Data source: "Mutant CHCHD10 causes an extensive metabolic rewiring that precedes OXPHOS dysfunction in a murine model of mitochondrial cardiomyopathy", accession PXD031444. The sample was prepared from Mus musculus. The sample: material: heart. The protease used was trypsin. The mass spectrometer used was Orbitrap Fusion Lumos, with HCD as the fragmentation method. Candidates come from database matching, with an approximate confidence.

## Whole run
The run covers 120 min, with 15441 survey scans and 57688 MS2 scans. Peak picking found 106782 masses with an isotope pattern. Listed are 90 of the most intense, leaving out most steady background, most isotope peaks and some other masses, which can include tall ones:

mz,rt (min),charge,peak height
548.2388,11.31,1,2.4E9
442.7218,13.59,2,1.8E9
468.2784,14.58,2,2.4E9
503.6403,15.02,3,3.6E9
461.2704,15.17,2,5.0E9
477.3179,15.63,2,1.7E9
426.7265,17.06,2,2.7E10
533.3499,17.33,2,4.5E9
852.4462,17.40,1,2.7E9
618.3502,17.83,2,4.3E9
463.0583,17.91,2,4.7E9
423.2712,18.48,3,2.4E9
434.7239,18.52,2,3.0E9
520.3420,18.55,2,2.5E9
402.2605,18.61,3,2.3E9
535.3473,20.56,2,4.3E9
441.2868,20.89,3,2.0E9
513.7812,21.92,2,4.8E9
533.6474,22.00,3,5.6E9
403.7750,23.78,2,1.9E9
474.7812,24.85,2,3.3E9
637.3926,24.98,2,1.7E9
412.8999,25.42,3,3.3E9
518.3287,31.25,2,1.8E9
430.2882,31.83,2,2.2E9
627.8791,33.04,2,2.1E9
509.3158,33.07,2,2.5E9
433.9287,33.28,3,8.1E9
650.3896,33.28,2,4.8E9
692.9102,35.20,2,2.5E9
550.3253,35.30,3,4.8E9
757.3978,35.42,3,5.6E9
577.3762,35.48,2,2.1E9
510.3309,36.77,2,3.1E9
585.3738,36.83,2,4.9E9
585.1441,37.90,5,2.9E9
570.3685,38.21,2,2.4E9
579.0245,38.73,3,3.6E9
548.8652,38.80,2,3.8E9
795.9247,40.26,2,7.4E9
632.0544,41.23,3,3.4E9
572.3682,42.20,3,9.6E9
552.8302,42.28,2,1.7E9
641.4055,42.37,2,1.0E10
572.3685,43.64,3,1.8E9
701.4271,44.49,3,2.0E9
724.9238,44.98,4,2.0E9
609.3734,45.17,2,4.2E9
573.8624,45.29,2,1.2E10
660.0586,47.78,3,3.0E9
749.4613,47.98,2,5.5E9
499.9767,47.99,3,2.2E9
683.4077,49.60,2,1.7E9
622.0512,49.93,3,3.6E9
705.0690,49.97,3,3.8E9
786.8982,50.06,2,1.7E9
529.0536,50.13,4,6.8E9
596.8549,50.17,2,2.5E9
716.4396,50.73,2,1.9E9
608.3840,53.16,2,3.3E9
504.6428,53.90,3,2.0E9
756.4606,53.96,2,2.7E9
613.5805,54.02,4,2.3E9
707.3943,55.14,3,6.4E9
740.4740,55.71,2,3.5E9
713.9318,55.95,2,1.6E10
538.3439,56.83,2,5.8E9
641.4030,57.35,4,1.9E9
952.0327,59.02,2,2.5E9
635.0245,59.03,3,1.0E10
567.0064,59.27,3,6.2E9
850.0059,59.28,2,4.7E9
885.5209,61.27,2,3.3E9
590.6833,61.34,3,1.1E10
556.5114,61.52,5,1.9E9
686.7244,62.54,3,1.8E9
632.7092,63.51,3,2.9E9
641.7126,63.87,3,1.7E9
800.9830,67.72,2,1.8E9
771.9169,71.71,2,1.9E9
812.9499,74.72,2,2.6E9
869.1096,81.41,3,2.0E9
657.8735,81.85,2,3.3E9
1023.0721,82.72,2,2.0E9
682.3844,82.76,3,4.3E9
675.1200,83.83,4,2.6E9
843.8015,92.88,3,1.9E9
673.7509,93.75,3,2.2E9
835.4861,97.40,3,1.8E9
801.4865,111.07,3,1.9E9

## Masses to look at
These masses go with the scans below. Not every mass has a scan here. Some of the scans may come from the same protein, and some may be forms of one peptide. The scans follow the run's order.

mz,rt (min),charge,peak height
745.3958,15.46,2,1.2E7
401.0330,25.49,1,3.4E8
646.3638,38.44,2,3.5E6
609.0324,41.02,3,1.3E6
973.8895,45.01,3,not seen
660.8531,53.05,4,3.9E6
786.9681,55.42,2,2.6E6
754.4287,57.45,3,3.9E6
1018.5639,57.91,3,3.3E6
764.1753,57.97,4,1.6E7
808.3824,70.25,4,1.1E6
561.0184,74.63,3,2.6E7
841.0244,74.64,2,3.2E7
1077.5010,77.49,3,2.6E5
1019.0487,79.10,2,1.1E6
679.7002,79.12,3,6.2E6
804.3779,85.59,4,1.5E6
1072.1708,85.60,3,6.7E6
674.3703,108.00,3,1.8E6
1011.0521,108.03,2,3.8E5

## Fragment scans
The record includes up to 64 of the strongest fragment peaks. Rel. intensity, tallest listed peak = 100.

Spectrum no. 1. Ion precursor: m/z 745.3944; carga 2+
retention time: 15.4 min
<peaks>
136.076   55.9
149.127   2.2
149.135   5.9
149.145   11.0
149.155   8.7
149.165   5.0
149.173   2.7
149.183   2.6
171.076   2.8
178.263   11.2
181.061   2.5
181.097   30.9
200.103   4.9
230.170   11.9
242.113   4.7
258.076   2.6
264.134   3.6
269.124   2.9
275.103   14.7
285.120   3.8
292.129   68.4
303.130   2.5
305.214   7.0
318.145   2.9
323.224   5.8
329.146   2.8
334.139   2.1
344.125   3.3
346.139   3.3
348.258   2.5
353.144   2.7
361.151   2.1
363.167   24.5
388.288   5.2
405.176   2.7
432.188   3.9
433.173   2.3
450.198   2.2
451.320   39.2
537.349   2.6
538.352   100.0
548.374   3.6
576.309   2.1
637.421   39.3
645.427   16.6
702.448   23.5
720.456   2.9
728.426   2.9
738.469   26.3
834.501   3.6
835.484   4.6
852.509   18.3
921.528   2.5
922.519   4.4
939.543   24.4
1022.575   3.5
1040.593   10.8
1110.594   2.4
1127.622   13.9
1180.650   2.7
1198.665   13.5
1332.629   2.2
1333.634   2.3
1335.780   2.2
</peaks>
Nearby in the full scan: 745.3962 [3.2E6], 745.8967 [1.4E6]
Sequence: YQASTSNTVSK(+304.21) [very high, 99%]
Fragment assignments:
* 538.352 = y2
* 292.129 = b2
* 136.076 = Imm-Y
* 637.421 = y3
* 451.320 = y1
* 738.469 = y4
* 363.167 = b3
* 939.543 = y6
* 852.509 = y5
* 275.103 = b2-NH3
* 1127.622 = y8
* 1198.665 = y9
* 1040.593 = y7
* 305.214 = tag ion
* 200.103 = int. QA
* 835.484 = y5-NH3
* 922.519 = y6-NH3
* 432.188 = b4-H2O
* 285.120 = int. TSN-H2O
* 264.134 = a2
* 834.501 = y5-H2O
* 1022.575 = y7-H2O
* 346.139 = b3-NH3
* 720.456 = y4-H2O
* 1180.650 = y9-H2O
* 921.528 = y6-H2O
* 303.130 = int. TSN
* 1110.594 = y8-NH3
* 433.173 = b4-NH3
* 450.198 = b4

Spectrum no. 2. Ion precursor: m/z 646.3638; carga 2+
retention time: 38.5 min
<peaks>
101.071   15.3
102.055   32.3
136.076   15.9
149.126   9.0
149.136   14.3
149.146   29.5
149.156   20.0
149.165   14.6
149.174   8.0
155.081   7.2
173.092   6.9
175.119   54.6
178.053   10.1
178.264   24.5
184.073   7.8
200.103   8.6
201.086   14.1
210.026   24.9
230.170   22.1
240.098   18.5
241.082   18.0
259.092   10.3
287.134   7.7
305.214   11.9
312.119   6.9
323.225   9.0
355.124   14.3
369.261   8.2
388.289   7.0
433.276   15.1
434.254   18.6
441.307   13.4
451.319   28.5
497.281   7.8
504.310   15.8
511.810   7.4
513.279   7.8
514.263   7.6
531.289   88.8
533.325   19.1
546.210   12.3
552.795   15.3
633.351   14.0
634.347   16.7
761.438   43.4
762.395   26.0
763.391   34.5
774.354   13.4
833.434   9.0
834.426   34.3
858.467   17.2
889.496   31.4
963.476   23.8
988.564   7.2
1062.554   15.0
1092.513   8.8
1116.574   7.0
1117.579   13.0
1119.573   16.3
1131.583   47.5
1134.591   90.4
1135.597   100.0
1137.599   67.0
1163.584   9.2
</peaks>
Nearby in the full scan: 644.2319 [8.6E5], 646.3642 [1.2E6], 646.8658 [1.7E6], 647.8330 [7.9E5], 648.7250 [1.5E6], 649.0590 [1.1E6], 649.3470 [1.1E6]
Sequence: (+304.21)-EVLDQVER [moderate, 80%]; something unlisted [very low, 20%]
Fragment assignments:
* 531.289 = y4
* 175.119 = y1
* 761.438 = b4
* 102.055 = Imm-E
* 889.496 = b5
* 533.325 = b2
* 434.254 = b1
* 858.467 = y7
* 101.071 = Imm-Q
* 305.214 = tag ion
* 513.279 = y4-H2O
* 287.134 = y2-NH3
* 514.263 = y4-NH3
* 988.564 = b6

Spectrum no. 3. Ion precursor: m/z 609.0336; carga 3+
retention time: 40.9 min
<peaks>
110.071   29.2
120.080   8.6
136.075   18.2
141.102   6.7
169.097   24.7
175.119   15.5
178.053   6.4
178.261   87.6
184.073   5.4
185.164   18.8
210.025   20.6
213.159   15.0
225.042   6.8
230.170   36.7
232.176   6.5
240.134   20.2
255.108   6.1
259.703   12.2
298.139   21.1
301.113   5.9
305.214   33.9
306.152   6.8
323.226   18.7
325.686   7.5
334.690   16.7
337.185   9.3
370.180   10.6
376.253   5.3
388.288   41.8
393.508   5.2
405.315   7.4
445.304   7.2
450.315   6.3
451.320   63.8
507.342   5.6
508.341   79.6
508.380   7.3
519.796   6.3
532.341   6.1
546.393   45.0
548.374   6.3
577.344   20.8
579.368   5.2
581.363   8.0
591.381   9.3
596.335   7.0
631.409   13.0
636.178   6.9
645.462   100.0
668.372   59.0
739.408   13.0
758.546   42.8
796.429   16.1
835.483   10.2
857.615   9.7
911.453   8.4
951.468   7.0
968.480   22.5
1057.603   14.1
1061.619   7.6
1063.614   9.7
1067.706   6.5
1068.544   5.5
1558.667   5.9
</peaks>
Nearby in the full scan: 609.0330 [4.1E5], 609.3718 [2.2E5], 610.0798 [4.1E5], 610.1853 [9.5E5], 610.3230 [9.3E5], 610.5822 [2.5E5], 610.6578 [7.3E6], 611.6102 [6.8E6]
Sequence: K(+304.21)LVIVGDGAC(+57.02)GK(+304.21) [high, 95%]
Fragment assignments:
* 645.462 = b3
* 508.341 = y2
* 451.320 = y1
* 668.372 = y3
* 546.393 = b2
* 758.546 = b4
* 305.214 = tag ion
* 968.480 = y7
* 185.164 = int. LV-CO
* 334.690 = y3^2+
* 796.429 = y5
* 213.159 = int. LV
* 739.408 = y4
* 857.615 = b5
* 911.453 = y6
* 405.315 = a1
* 301.113 = int. GDGA
* 579.368 = b9^2+

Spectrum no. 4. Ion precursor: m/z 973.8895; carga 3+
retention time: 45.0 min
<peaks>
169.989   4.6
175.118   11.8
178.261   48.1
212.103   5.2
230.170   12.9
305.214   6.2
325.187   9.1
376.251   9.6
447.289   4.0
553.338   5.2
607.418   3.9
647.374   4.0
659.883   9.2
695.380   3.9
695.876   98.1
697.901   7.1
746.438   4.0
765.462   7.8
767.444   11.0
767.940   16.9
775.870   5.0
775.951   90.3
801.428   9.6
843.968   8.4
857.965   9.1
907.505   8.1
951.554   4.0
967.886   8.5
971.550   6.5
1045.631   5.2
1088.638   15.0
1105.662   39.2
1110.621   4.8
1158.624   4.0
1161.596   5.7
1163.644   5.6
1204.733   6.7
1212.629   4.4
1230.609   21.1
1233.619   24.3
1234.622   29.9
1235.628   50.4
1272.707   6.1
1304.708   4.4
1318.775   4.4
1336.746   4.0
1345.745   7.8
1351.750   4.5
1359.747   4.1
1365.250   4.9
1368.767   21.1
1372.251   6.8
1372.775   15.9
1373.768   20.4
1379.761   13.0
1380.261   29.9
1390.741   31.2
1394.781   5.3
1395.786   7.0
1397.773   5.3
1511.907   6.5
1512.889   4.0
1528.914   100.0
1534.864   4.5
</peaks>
Sequence: unknown

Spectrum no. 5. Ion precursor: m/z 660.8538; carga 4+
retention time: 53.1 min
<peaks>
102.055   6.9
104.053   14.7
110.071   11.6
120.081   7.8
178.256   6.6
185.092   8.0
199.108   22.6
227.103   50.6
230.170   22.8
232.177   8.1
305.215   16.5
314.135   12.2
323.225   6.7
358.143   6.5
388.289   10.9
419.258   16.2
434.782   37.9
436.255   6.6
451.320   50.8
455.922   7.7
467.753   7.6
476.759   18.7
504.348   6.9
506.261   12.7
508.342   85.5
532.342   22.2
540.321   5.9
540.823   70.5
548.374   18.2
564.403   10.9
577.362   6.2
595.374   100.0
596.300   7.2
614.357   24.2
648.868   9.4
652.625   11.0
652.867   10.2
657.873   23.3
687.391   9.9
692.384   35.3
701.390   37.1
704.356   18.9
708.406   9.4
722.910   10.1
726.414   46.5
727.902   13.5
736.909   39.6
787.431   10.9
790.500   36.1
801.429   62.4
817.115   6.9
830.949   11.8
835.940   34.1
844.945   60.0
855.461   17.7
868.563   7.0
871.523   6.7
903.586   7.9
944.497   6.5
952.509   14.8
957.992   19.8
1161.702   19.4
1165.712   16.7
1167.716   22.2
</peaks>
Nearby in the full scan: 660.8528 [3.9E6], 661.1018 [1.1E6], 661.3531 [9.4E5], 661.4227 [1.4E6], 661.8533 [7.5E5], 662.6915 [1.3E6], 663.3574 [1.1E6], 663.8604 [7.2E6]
Sequence: (+304.21)-MK(+304.21)PDFSSAESPEMSGK(+304.21) [very high, 99%]
Fragment assignments:
* 595.374 = y3
* 508.342 = y2
* 540.823 = b4^2+
* 801.429 = b9^2+
* 844.945 = b10^2+
* 451.320 = y1
* 227.103 = int. PE
* 726.414 = y4
* 736.909 = b8^2+
* 434.782 = b2^2+
* 701.390 = b7^2+
* 692.384 = b7-H2O^2+
* 835.940 = b10-H2O^2+
* 614.357 = b5^2+
* 657.873 = b6^2+
* 199.108 = int. PE-CO
* 957.992 = b12^2+
* 476.759 = y6^2+
* 855.461 = y5
* 305.215 = tag ion
* 952.509 = y6
* 104.053 = Imm-M
* 727.902 = b8-H2O^2+
* 314.135 = int. ESP
* 648.868 = b6-H2O^2+
* 708.406 = y4-H2O
* 185.092 = int. SP
* 120.081 = Imm-F
* 467.753 = y6-H2O^2+
* 868.563 = b2
* 102.055 = Imm-E
* 436.255 = b1
* 358.143 = int. PEM
* 577.362 = y3-H2O

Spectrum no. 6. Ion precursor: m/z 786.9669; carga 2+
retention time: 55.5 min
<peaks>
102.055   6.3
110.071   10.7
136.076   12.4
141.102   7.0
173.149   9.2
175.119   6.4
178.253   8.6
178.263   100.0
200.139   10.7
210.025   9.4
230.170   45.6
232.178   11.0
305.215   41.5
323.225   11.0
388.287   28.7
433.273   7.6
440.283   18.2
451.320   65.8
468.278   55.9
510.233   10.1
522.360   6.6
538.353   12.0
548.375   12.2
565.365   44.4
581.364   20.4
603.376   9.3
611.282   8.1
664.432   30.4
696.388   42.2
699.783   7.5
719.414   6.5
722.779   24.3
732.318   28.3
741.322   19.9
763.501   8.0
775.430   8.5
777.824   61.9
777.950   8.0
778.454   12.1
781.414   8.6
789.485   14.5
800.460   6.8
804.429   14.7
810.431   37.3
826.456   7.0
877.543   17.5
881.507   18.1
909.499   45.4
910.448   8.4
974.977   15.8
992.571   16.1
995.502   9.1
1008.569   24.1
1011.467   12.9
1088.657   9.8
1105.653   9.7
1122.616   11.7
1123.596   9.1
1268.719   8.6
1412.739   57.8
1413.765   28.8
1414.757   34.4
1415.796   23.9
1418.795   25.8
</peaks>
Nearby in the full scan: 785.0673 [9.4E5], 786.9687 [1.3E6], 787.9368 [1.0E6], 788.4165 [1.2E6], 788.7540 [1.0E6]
Sequence: (+304.21)-YLDNVVNK(+304.21) [very high, 99%]
Fragment assignments:
* 451.320 = y1
* 468.278 = b1
* 909.499 = b5
* 565.365 = y2
* 696.388 = b3
* 305.215 = tag ion
* 810.431 = b4
* 664.432 = y3
* 1008.569 = b6
* 581.364 = b2
* 440.283 = a1
* 881.507 = a5
* 877.543 = y5
* 992.571 = y6
* 136.076 = Imm-Y
* 778.454 = p-NH3^2+
* 1122.616 = b7
* 1105.653 = y7
* 763.501 = y4

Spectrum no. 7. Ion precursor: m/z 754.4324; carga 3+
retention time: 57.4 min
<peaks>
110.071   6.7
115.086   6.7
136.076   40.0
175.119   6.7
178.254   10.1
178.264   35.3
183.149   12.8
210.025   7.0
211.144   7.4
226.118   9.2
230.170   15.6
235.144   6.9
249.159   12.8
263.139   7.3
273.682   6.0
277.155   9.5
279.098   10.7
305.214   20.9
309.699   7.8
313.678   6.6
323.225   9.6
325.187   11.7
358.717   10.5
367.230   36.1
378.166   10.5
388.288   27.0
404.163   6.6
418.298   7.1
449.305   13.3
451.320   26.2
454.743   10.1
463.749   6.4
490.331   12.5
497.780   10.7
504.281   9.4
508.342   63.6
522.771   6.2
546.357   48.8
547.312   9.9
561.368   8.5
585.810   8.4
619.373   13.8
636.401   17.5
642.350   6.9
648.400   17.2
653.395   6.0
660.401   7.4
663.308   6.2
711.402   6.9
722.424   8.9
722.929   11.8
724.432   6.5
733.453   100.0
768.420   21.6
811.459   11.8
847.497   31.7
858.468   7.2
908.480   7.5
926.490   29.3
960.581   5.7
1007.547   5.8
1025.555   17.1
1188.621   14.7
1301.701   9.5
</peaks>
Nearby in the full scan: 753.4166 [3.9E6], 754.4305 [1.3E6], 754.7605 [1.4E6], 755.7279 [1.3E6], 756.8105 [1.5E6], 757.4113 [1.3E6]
Sequence: SAGK(+304.21)YDVYLINPQGK(+304.21) [very high, 99%]
Fragment assignments:
* 733.453 = y4
* 508.342 = y2
* 136.076 = Imm-Y
* 367.230 = y4^2+
* 847.497 = y5
* 926.490 = b6
* 451.320 = y1
* 768.420 = int. GK(+304.21)YD
* 305.214 = tag ion
* 636.401 = y3
* 648.400 = b4
* 1025.555 = b7
* 1188.621 = b8
* 619.373 = y3-NH3
* 249.159 = int. YL-CO
* 490.331 = y2-H2O
* 811.459 = b5
* 325.187 = int. INP
* 279.098 = int. YD
* 378.166 = int. YDV
* 358.717 = y4-NH3^2+
* 454.743 = b6-H2O^2+
* 277.155 = int. YL
* 1301.701 = b9
* 504.281 = b7-H2O^2+
* 226.118 = int. PQ
* 561.368 = int. AGK(+304.21)
* 585.810 = b8-H2O^2+
* 908.480 = b6-H2O
* 263.139 = int. VY
* 642.350 = b9-H2O^2+
* 711.402 = int. K(+304.21)YD
* 235.144 = int. VY-CO
* 724.432 = int. AGK(+304.21)Y
* 463.749 = b6^2+
* 653.395 = int. GK(+304.21)Y
* 1007.547 = b7-H2O
* 960.581 = y6

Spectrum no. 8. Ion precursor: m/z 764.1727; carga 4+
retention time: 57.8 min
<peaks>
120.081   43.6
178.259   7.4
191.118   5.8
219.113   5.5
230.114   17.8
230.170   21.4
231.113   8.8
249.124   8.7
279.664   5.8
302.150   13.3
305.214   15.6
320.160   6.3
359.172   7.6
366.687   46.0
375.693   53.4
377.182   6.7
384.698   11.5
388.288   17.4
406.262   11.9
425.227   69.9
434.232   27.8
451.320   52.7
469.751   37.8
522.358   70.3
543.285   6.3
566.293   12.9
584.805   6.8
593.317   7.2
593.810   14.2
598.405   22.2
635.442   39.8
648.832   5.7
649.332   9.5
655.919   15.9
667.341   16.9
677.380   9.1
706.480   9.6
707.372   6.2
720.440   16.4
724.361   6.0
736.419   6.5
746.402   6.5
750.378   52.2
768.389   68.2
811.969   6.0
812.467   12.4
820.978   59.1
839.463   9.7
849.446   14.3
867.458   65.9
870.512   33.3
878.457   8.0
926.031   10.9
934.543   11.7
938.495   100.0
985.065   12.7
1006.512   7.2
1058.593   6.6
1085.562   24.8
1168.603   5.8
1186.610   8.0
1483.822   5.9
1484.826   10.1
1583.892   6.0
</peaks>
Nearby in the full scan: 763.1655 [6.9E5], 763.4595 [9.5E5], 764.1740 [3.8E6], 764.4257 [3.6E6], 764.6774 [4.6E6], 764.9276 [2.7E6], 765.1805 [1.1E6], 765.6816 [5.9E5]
Sequence: (+304.21)-TC(+57.02)TTVAFTQVNSEDK(+304.21)GALAK(+304.21) [very high, 99%]
Fragment assignments:
* 938.495 = b6
* 522.358 = y2
* 768.389 = b4
* 867.458 = b5
* 820.978 = y10^2+
* 451.320 = y1
* 750.378 = b4-H2O
* 120.081 = Imm-F
* 635.442 = y3
* 870.512 = y11^2+
* 1085.562 = b7
* 598.405 = y6^2+
* 230.114 = int. TQ
* 667.341 = b3
* 720.440 = y8^2+
* 655.919 = y7^2+
* 305.214 = tag ion
* 849.446 = b5-H2O
* 302.150 = int. AFT-H2O
* 566.293 = b2
* 985.065 = y13^2+
* 812.467 = y10-NH3^2+
* 406.262 = b1
* 934.543 = y12^2+
* 926.031 = y12-NH3^2+
* 839.463 = a5
* 706.480 = y4
* 649.332 = b3-H2O
* 677.380 = int. EDK(+304.21)
* 231.113 = int. FT-H2O
* 249.124 = int. FT
* 1186.610 = b8
* 359.172 = int. FTQ-H2O
* 377.182 = int. FTQ
* 1058.593 = y14^2+
* 320.160 = int. AFT
* 811.969 = y10-H2O^2+
* 1168.603 = b8-H2O
* 191.118 = int. AF-CO
* 219.113 = int. AF

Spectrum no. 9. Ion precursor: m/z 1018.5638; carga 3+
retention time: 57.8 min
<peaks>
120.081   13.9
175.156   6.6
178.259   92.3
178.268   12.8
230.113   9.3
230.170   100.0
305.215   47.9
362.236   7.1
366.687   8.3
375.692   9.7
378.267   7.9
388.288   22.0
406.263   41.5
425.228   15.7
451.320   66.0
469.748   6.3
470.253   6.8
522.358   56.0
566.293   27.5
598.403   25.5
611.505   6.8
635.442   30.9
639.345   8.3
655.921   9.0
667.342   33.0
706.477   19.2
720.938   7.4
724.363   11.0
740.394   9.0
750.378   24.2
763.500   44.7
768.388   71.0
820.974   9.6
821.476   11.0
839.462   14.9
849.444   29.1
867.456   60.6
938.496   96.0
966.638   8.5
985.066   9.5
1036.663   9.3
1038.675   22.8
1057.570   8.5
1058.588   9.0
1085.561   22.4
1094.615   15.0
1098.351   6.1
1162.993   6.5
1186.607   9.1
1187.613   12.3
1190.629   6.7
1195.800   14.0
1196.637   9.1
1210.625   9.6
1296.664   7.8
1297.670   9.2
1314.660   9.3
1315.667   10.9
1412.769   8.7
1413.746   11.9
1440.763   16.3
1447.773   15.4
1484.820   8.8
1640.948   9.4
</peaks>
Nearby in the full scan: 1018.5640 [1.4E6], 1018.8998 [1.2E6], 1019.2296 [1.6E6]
The same neutral mass as scan 8, at another charge and at about the same time. Shared peaks include scan 8's y2, y3, y4, y6^2+, y7^2+, y10^2+, y13^2+ and y14^2+.
Sequence: (+304.21)-TC(+57.02)TTVAFTQVNSEDK(+304.21)GALAK(+304.21) [very high, 99%]
Fragment assignments:
* 938.496 = b6
* 768.388 = b4
* 451.320 = y1
* 867.456 = b5
* 522.358 = y2
* 305.215 = tag ion
* 763.500 = y5
* 406.263 = b1
* 667.342 = b3
* 635.442 = y3
* 849.444 = b5-H2O
* 566.293 = b2
* 598.403 = y6^2+
* 750.378 = b4-H2O
* 1085.561 = b7
* 706.477 = y4
* 839.462 = a5
* 1195.800 = y6
* 120.081 = Imm-F
* 1187.613 = b8 iso1
* 1413.746 = b10
* 821.476 = y10^2+ iso1
* 1315.667 = b9 iso1
* 820.974 = y10^2+
* 985.066 = y13^2+
* 1640.948 = y10
* 230.113 = int. TQ
* 1314.660 = b9
* 1297.670 = b9-H2O iso1
* 1186.607 = b8
* 1058.588 = y14^2+
* 740.394 = a4
* 655.921 = y7^2+
* 1057.570 = a7
* 639.345 = a3
* 378.267 = a1
* 1296.664 = b9-H2O

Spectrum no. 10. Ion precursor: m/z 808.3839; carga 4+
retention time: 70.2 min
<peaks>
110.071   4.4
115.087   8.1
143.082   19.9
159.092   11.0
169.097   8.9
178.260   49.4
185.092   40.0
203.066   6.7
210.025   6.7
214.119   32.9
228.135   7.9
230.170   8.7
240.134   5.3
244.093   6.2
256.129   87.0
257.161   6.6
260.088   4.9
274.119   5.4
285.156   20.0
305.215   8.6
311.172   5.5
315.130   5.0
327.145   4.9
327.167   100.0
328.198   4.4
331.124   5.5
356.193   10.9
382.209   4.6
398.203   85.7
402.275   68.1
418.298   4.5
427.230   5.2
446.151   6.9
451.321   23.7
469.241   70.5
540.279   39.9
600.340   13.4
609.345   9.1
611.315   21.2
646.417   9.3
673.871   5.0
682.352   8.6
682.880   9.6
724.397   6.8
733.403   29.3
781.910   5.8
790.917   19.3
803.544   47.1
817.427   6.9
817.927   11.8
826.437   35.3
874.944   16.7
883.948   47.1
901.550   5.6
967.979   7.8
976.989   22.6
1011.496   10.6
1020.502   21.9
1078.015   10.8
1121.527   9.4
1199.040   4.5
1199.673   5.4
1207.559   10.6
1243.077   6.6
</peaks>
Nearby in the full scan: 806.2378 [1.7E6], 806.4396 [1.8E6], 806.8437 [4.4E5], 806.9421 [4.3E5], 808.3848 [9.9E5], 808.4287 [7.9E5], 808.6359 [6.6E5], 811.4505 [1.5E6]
Sequence: (+42.01)-AAAAAAAAAAGDSDSWDADTFSM(+15.99)EDPVRK(+304.21) [high, 90%]
Fragment assignments:
* 327.167 = b4
* 256.129 = b3
* 398.203 = b5
* 469.241 = b6
* 402.275 = y4^2+
* 803.544 = y4
* 185.092 = b2
* 540.279 = b7
* 214.119 = int. AAA
* 451.321 = y1
* 611.315 = b8
* 285.156 = int. AAAA
* 143.082 = int. AA
* 159.092 = Imm-W
* 682.352 = b9
* 305.215 = tag ion
* 115.087 = int. AA-CO
* 228.135 = a3
* 203.066 = int. DS
* 244.093 = int. AGD
* 901.550 = y5-NH3
* 331.124 = int. AGDS
* 274.119 = int. SW
* 315.130 = int. AAGD
* 260.088 = int. GDS

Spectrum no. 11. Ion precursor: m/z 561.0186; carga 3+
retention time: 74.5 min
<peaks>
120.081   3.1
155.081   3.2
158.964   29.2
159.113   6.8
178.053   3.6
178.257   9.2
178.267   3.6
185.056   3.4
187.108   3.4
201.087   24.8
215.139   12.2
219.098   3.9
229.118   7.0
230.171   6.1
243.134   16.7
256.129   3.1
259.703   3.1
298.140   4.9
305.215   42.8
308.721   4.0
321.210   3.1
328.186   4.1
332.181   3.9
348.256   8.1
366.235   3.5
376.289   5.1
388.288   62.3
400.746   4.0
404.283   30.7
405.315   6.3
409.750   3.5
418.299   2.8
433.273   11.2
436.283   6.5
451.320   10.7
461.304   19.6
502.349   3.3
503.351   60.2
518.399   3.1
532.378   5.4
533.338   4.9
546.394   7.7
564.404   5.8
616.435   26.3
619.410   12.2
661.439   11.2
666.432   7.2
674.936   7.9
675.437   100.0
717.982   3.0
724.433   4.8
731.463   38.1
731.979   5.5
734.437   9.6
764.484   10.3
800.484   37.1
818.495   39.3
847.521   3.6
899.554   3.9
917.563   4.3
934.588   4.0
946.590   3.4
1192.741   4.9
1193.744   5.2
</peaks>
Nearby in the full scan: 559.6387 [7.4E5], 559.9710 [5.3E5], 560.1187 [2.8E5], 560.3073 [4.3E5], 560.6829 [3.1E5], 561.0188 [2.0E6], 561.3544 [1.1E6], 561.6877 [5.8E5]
Sequence: (+304.21)-VVLDSVK(+304.21)LEA [very high, 99%]
Fragment assignments:
* 675.437 = b7^2+
* 503.351 = b2
* 305.215 = tag ion
* 818.495 = b5
* 731.463 = b4
* 800.484 = b5-H2O
* 404.283 = b1
* 616.435 = b3
* 201.087 = y2-H2O
* 243.134 = int. LE
* 215.139 = int. LE-CO
* 619.410 = int. SVK(+304.21)
* 764.484 = y4
* 734.437 = int. DSVK(+304.21)
* 546.394 = int. K(+304.21)L
* 666.432 = b7-H2O^2+
* 229.118 = int. LD
* 159.113 = int. SV-CO
* 731.979 = b8^2+
* 532.378 = int. VK(+304.21)
* 376.289 = a1
* 917.563 = b6
* 328.186 = int. VLD
* 899.554 = b6-H2O
* 332.181 = y3
* 219.098 = y2
* 187.108 = int. SV
* 518.399 = int. K(+304.21)L-CO

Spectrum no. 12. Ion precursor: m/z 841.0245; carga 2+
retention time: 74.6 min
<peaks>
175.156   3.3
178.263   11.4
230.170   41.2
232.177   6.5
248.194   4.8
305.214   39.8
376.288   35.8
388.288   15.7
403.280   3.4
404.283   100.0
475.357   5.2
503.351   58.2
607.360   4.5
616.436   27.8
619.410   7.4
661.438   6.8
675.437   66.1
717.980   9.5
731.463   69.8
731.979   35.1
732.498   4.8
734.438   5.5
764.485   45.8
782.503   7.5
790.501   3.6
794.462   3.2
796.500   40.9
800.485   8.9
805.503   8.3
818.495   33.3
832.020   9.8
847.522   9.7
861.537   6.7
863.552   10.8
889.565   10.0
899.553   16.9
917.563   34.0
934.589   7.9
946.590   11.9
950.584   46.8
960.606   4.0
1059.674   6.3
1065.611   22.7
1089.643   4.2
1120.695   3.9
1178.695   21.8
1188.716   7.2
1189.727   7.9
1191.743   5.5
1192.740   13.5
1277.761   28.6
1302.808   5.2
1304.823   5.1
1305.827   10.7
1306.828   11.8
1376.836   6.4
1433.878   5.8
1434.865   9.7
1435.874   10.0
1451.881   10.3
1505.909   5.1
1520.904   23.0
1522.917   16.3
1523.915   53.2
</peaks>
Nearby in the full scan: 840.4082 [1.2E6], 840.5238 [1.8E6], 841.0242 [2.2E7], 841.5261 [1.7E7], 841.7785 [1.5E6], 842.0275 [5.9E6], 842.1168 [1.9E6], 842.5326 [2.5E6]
Same neutral mass as scan 11, in a different charge state and at about the same time. Shared peaks include scan 11's b2, b3, b4, b5, b6, b7^2+, b8^2+ and y4.
Sequence: (+304.21)-VVLDSVK(+304.21)LEA [very high, 99%]
Fragment assignments:
* 404.283 = b1
* 731.463 = b4
* 675.437 = b7^2+
* 503.351 = b2
* 950.584 = y6
* 764.485 = y4
* 796.500 = b9^2+
* 305.214 = tag ion
* 376.288 = a1
* 731.979 = b8^2+
* 917.563 = b6
* 818.495 = b5
* 1277.761 = y9
* 616.436 = b3
* 1065.611 = y7
* 1178.695 = y8
* 899.553 = b6-H2O
* 863.552 = y5
* 889.565 = a6
* 832.020 = p-H2O^2+
* 800.485 = b5-H2O
* 619.410 = int. SVK(+304.21)
* 734.438 = int. DSVK(+304.21)
* 475.357 = a2
* 732.498 = int. SVK(+304.21)L
* 790.501 = a5

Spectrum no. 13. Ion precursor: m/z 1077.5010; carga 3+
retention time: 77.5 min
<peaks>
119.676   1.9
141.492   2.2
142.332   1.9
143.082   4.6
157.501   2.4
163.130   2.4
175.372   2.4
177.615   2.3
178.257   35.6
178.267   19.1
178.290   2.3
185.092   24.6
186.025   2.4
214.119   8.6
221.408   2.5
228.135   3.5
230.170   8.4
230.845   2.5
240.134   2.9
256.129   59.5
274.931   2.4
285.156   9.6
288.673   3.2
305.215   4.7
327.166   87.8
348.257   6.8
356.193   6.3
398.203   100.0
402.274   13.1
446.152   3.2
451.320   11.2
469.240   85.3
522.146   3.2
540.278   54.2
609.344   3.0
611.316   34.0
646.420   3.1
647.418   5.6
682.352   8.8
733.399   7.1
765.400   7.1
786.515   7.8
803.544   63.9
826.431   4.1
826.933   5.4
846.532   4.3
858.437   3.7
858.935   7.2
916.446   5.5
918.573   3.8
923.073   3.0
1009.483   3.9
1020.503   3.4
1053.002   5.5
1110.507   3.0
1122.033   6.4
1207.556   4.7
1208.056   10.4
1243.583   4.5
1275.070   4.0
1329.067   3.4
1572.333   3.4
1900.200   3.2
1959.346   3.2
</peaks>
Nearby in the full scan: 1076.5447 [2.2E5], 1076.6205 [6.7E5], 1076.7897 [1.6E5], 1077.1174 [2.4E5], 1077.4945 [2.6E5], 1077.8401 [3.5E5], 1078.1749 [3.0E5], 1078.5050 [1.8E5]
Same neutral mass as scan 10, at another charge, but 7 min later. Shared peaks include scan 10's b5, b6, b7, b8, b9, y1, y4 and y4^2+.
Sequence: (+42.01)-AAAAAAAAAAGDSDSWDADTFSM(+15.99)EDPVRK(+304.21) [high, 90%]
Fragment assignments:
* 398.203 = b5
* 327.166 = b4
* 469.240 = b6
* 803.544 = y4
* 256.129 = b3
* 540.278 = b7
* 611.316 = b8
* 185.092 = b2
* 402.274 = y4^2+
* 451.320 = y1
* 285.156 = int. AAAA
* 682.352 = b9
* 214.119 = int. AAA
* 786.515 = y4-NH3
* 858.935 = y12^2+ iso1
* 733.399 = y10-CH4SO^2+
* 765.400 = y10^2+
* 826.933 = y12-CH4SO^2+ iso1
* 305.215 = tag ion
* 143.082 = int. AA
* 826.431 = y12-CH4SO^2+
* 1275.070 = y20^2+
* 918.573 = y5
* 858.437 = y12^2+
* 228.135 = a3

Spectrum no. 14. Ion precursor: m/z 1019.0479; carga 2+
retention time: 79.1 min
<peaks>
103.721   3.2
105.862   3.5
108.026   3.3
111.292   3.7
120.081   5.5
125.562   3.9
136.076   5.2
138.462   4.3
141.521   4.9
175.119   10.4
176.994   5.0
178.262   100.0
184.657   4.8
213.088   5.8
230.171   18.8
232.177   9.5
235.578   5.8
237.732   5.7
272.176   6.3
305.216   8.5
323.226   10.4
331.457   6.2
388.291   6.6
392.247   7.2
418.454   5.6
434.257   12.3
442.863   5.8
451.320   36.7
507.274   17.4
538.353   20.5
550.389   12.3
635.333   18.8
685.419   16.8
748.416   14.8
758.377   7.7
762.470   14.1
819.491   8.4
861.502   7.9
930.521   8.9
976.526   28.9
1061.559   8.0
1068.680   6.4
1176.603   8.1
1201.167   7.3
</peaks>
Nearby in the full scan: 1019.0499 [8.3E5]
Sequence: (+304.21)-SDQLLDMSSAFSK(+304.21) [very high, 99%]
Fragment assignments:
* 451.320 = y1
* 976.526 = b6
* 538.353 = y2
* 635.333 = b3
* 507.274 = b2
* 685.419 = y3
* 748.416 = b4
* 930.521 = y6
* 305.216 = tag ion
* 1061.559 = y7
* 861.502 = b5
* 392.247 = b1
* 120.081 = Imm-F

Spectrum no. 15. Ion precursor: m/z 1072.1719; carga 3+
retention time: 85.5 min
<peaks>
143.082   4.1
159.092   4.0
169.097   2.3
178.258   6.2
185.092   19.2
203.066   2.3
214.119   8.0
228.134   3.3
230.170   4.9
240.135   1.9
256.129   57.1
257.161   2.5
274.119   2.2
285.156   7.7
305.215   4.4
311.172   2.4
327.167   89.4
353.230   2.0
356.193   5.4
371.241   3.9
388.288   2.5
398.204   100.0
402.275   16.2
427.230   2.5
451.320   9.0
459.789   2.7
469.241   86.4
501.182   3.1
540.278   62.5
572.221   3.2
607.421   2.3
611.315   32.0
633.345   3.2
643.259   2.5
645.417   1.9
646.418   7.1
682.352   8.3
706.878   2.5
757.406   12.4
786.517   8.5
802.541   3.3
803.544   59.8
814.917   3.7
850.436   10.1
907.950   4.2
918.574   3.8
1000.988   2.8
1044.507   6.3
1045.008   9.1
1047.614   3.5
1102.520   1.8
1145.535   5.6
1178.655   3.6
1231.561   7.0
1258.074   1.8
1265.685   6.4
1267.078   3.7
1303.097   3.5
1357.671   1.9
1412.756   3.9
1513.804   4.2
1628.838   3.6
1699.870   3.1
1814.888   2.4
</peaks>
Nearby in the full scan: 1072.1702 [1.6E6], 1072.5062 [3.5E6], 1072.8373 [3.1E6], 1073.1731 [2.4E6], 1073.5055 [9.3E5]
Compared with scan 13, this peptide measures about 15.99 Da lighter. Recurring here: that scan's b6, b7, b8, b9, y1, y4, y4^2+ and y5. Moved by the same mass, divided by the ion's charge: that scan's y10^2+ to 757.406, y12^2+ to 850.436, y20^2+ to 1267.078.
Sequence: (+42.01)-AAAAAAAAAAGDSDSWDADTFSMEDPVRK(+304.21) [very high, 99%]
Fragment assignments:
* 398.204 = b5
* 327.167 = b4
* 469.241 = b6
* 540.278 = b7
* 803.544 = y4
* 256.129 = b3
* 611.315 = b8
* 185.092 = b2
* 402.275 = y4^2+
* 757.406 = y10^2+
* 850.436 = y12^2+
* 1045.008 = y15^2+ iso1
* 451.320 = y1
* 786.517 = y4-NH3
* 682.352 = b9
* 214.119 = int. AAA
* 285.156 = int. AAAA
* 1231.561 = y19^2+
* 1265.685 = y8
* 1044.507 = y15^2+
* 1145.535 = y17^2+
* 305.215 = tag ion
* 907.950 = y13^2+
* 1513.804 = y10
* 143.082 = int. AA
* 159.092 = Imm-W
* 1412.756 = y9
* 918.574 = y5
* 814.917 = y11^2+
* 1267.078 = y20^2+
* 1628.838 = y11
* 1178.655 = y7
* 1047.614 = y6
* 228.134 = a3
* 633.345 = y8^2+
* 1699.870 = y12
* 1000.988 = y14^2+
* 459.789 = y5^2+
* 706.878 = y9^2+
* 1814.888 = y13
* 607.421 = y2
* 203.066 = int. DS
* 274.119 = int. SW
* 353.230 = int. PVR
* 1258.074 = y20-H2O^2+

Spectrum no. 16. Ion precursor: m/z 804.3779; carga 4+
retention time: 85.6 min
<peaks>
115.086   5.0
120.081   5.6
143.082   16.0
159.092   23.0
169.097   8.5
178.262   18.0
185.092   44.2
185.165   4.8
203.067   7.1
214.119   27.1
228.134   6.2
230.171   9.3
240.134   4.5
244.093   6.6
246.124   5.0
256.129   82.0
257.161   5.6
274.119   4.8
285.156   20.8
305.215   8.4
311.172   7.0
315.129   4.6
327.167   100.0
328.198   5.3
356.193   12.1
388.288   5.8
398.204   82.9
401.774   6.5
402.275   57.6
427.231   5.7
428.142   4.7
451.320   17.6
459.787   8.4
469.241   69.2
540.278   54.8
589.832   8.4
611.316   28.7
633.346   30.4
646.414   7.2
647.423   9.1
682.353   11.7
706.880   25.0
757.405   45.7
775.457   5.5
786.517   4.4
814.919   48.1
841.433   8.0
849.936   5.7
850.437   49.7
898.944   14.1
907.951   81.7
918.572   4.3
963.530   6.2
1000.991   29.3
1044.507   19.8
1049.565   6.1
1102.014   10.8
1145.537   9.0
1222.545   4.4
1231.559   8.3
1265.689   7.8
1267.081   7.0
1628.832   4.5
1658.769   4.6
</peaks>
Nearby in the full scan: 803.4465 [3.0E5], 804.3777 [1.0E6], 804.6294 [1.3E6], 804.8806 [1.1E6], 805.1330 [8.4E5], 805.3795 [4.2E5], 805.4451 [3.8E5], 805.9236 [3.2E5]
The same neutral mass as scan 15, at another charge and at about the same time. The peaks in common include that scan's y11^2+, y12^2+, y13^2+, y14^2+, y15^2+, y17^2+, y19^2+ and y20^2+.
Sequence: (+42.01)-AAAAAAAAAAGDSDSWDADTFSMEDPVRK(+304.21) [very high, 99%]
Fragment assignments:
* 327.167 = b4
* 398.204 = b5
* 256.129 = b3
* 907.951 = y13^2+
* 469.241 = b6
* 402.275 = y4^2+
* 540.278 = b7
* 850.437 = y12^2+
* 814.919 = y11^2+
* 757.405 = y10^2+
* 185.092 = b2
* 633.346 = y8^2+
* 1000.991 = y14^2+
* 611.316 = b8
* 214.119 = int. AAA
* 706.880 = y9^2+
* 159.092 = Imm-W
* 285.156 = int. AAAA
* 1044.507 = y15^2+
* 451.320 = y1
* 143.082 = int. AA
* 898.944 = y13-H2O^2+
* 682.353 = b9
* 1102.014 = y16^2+
* 1145.537 = y17^2+
* 589.832 = y7^2+
* 305.215 = tag ion
* 459.787 = y5^2+
* 1231.559 = y19^2+
* 841.433 = y12-H2O^2+
* 1265.689 = y8
* 203.067 = int. DS
* 1267.081 = y20^2+
* 244.093 = int. AGD
* 228.134 = a3
* 120.081 = Imm-F
* 246.124 = int. SW-CO
* 115.086 = int. AA-CO
* 274.119 = int. SW
* 315.129 = int. AAGD
* 1628.832 = y11
* 1222.545 = y19-H2O^2+
* 786.517 = y4-NH3
* 918.572 = y5

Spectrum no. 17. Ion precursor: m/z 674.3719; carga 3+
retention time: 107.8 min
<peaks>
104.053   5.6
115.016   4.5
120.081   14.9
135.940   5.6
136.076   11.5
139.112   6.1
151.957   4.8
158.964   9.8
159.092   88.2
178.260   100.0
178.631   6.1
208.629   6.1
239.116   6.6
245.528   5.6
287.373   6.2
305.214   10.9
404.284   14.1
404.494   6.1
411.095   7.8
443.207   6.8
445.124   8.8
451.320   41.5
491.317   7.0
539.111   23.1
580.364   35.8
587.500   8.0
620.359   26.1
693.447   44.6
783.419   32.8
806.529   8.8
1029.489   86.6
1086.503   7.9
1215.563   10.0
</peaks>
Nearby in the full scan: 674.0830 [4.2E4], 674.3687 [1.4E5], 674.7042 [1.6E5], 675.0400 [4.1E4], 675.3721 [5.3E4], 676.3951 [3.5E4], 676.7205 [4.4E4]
Sequence: (+304.21)-VSEYMDWILEK(+304.21) [very high, 99%]
Fragment assignments:
* 159.092 = Imm-W
* 1029.489 = b6
* 693.447 = y3
* 451.320 = y1
* 580.364 = y2
* 783.419 = b4
* 620.359 = b3
* 404.284 = b1
* 136.076 = Imm-Y
* 305.214 = tag ion
* 1215.563 = b7
* 806.529 = y4
* 491.317 = b2
* 104.053 = Imm-M

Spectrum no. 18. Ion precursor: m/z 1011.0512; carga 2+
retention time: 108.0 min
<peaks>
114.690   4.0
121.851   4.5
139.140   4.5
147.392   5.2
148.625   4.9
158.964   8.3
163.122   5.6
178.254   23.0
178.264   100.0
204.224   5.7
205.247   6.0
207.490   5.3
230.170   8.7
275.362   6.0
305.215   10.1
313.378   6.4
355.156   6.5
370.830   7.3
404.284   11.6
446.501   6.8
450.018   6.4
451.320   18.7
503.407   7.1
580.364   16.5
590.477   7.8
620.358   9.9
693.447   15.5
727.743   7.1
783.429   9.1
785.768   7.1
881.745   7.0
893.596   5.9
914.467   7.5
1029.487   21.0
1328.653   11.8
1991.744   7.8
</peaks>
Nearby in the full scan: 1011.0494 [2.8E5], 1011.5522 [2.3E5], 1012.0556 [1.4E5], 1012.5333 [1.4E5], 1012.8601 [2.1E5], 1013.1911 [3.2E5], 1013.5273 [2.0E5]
Same neutral mass as scan 17, at another charge and at about the same time. Recurring here: that scan's b1, b3, b4, b6, y1, y2 and y3.
Sequence: (+304.21)-VSEYMDWILEK(+304.21) [very high, 99%]
Fragment assignments:
* 1029.487 = b6
* 451.320 = y1
* 580.364 = y2
* 693.447 = y3
* 1328.653 = b8
* 404.284 = b1
* 305.215 = tag ion
* 620.358 = b3
* 783.429 = b4
* 914.467 = b5

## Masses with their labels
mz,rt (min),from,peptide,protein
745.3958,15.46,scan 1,YQASTSNTVSK(+304.21),Cavin2
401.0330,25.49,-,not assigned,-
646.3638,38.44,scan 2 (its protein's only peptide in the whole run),(+304.21)-EVLDQVER (uncertain),"Src, if the peptide is right (rests on one peptide)"
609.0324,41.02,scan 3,K(+304.21)LVIVGDGAC(+57.02)GK(+304.21),Rhoa (or a close relative)
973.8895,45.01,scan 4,not assigned,-
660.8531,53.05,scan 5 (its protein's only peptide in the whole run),(+304.21)-MK(+304.21)PDFSSAESPEMSGK(+304.21),Dhrs1 (rests on one peptide)
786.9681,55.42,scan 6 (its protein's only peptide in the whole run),(+304.21)-YLDNVVNK(+304.21),Tbc1d9b (rests on one peptide)
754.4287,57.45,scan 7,SAGK(+304.21)YDVYLINPQGK(+304.21),Mecp2
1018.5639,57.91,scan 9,(+304.21)-TC(+57.02)TTVAFTQVNSEDK(+304.21)GALAK(+304.21),Rpl7a
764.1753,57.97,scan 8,(+304.21)-TC(+57.02)TTVAFTQVNSEDK(+304.21)GALAK(+304.21),Rpl7a
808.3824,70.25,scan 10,(+42.01)-AAAAAAAAAAGDSDSWDADTFSM(+15.99)EDPVRK(+304.21),Eif3j1 (or a close relative)
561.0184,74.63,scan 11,(+304.21)-VVLDSVK(+304.21)LEA,Tbca
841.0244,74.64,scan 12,(+304.21)-VVLDSVK(+304.21)LEA,Tbca
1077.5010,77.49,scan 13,(+42.01)-AAAAAAAAAAGDSDSWDADTFSM(+15.99)EDPVRK(+304.21),Eif3j1 (or a close relative)
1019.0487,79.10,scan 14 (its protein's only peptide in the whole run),(+304.21)-SDQLLDMSSAFSK(+304.21),Vamp5 (rests on one peptide)
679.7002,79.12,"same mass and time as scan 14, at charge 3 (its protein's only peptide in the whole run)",(+304.21)-SDQLLDMSSAFSK(+304.21),Vamp5 (rests on one peptide)
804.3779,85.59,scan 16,(+42.01)-AAAAAAAAAAGDSDSWDADTFSMEDPVRK(+304.21),Eif3j1 (or a close relative)
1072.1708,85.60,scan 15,(+42.01)-AAAAAAAAAAGDSDSWDADTFSMEDPVRK(+304.21),Eif3j1 (or a close relative)
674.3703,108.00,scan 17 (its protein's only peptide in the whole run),(+304.21)-VSEYMDWILEK(+304.21),Klkb1 (rests on one peptide)
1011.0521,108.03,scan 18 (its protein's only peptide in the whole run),(+304.21)-VSEYMDWILEK(+304.21),Klkb1 (rests on one peptide)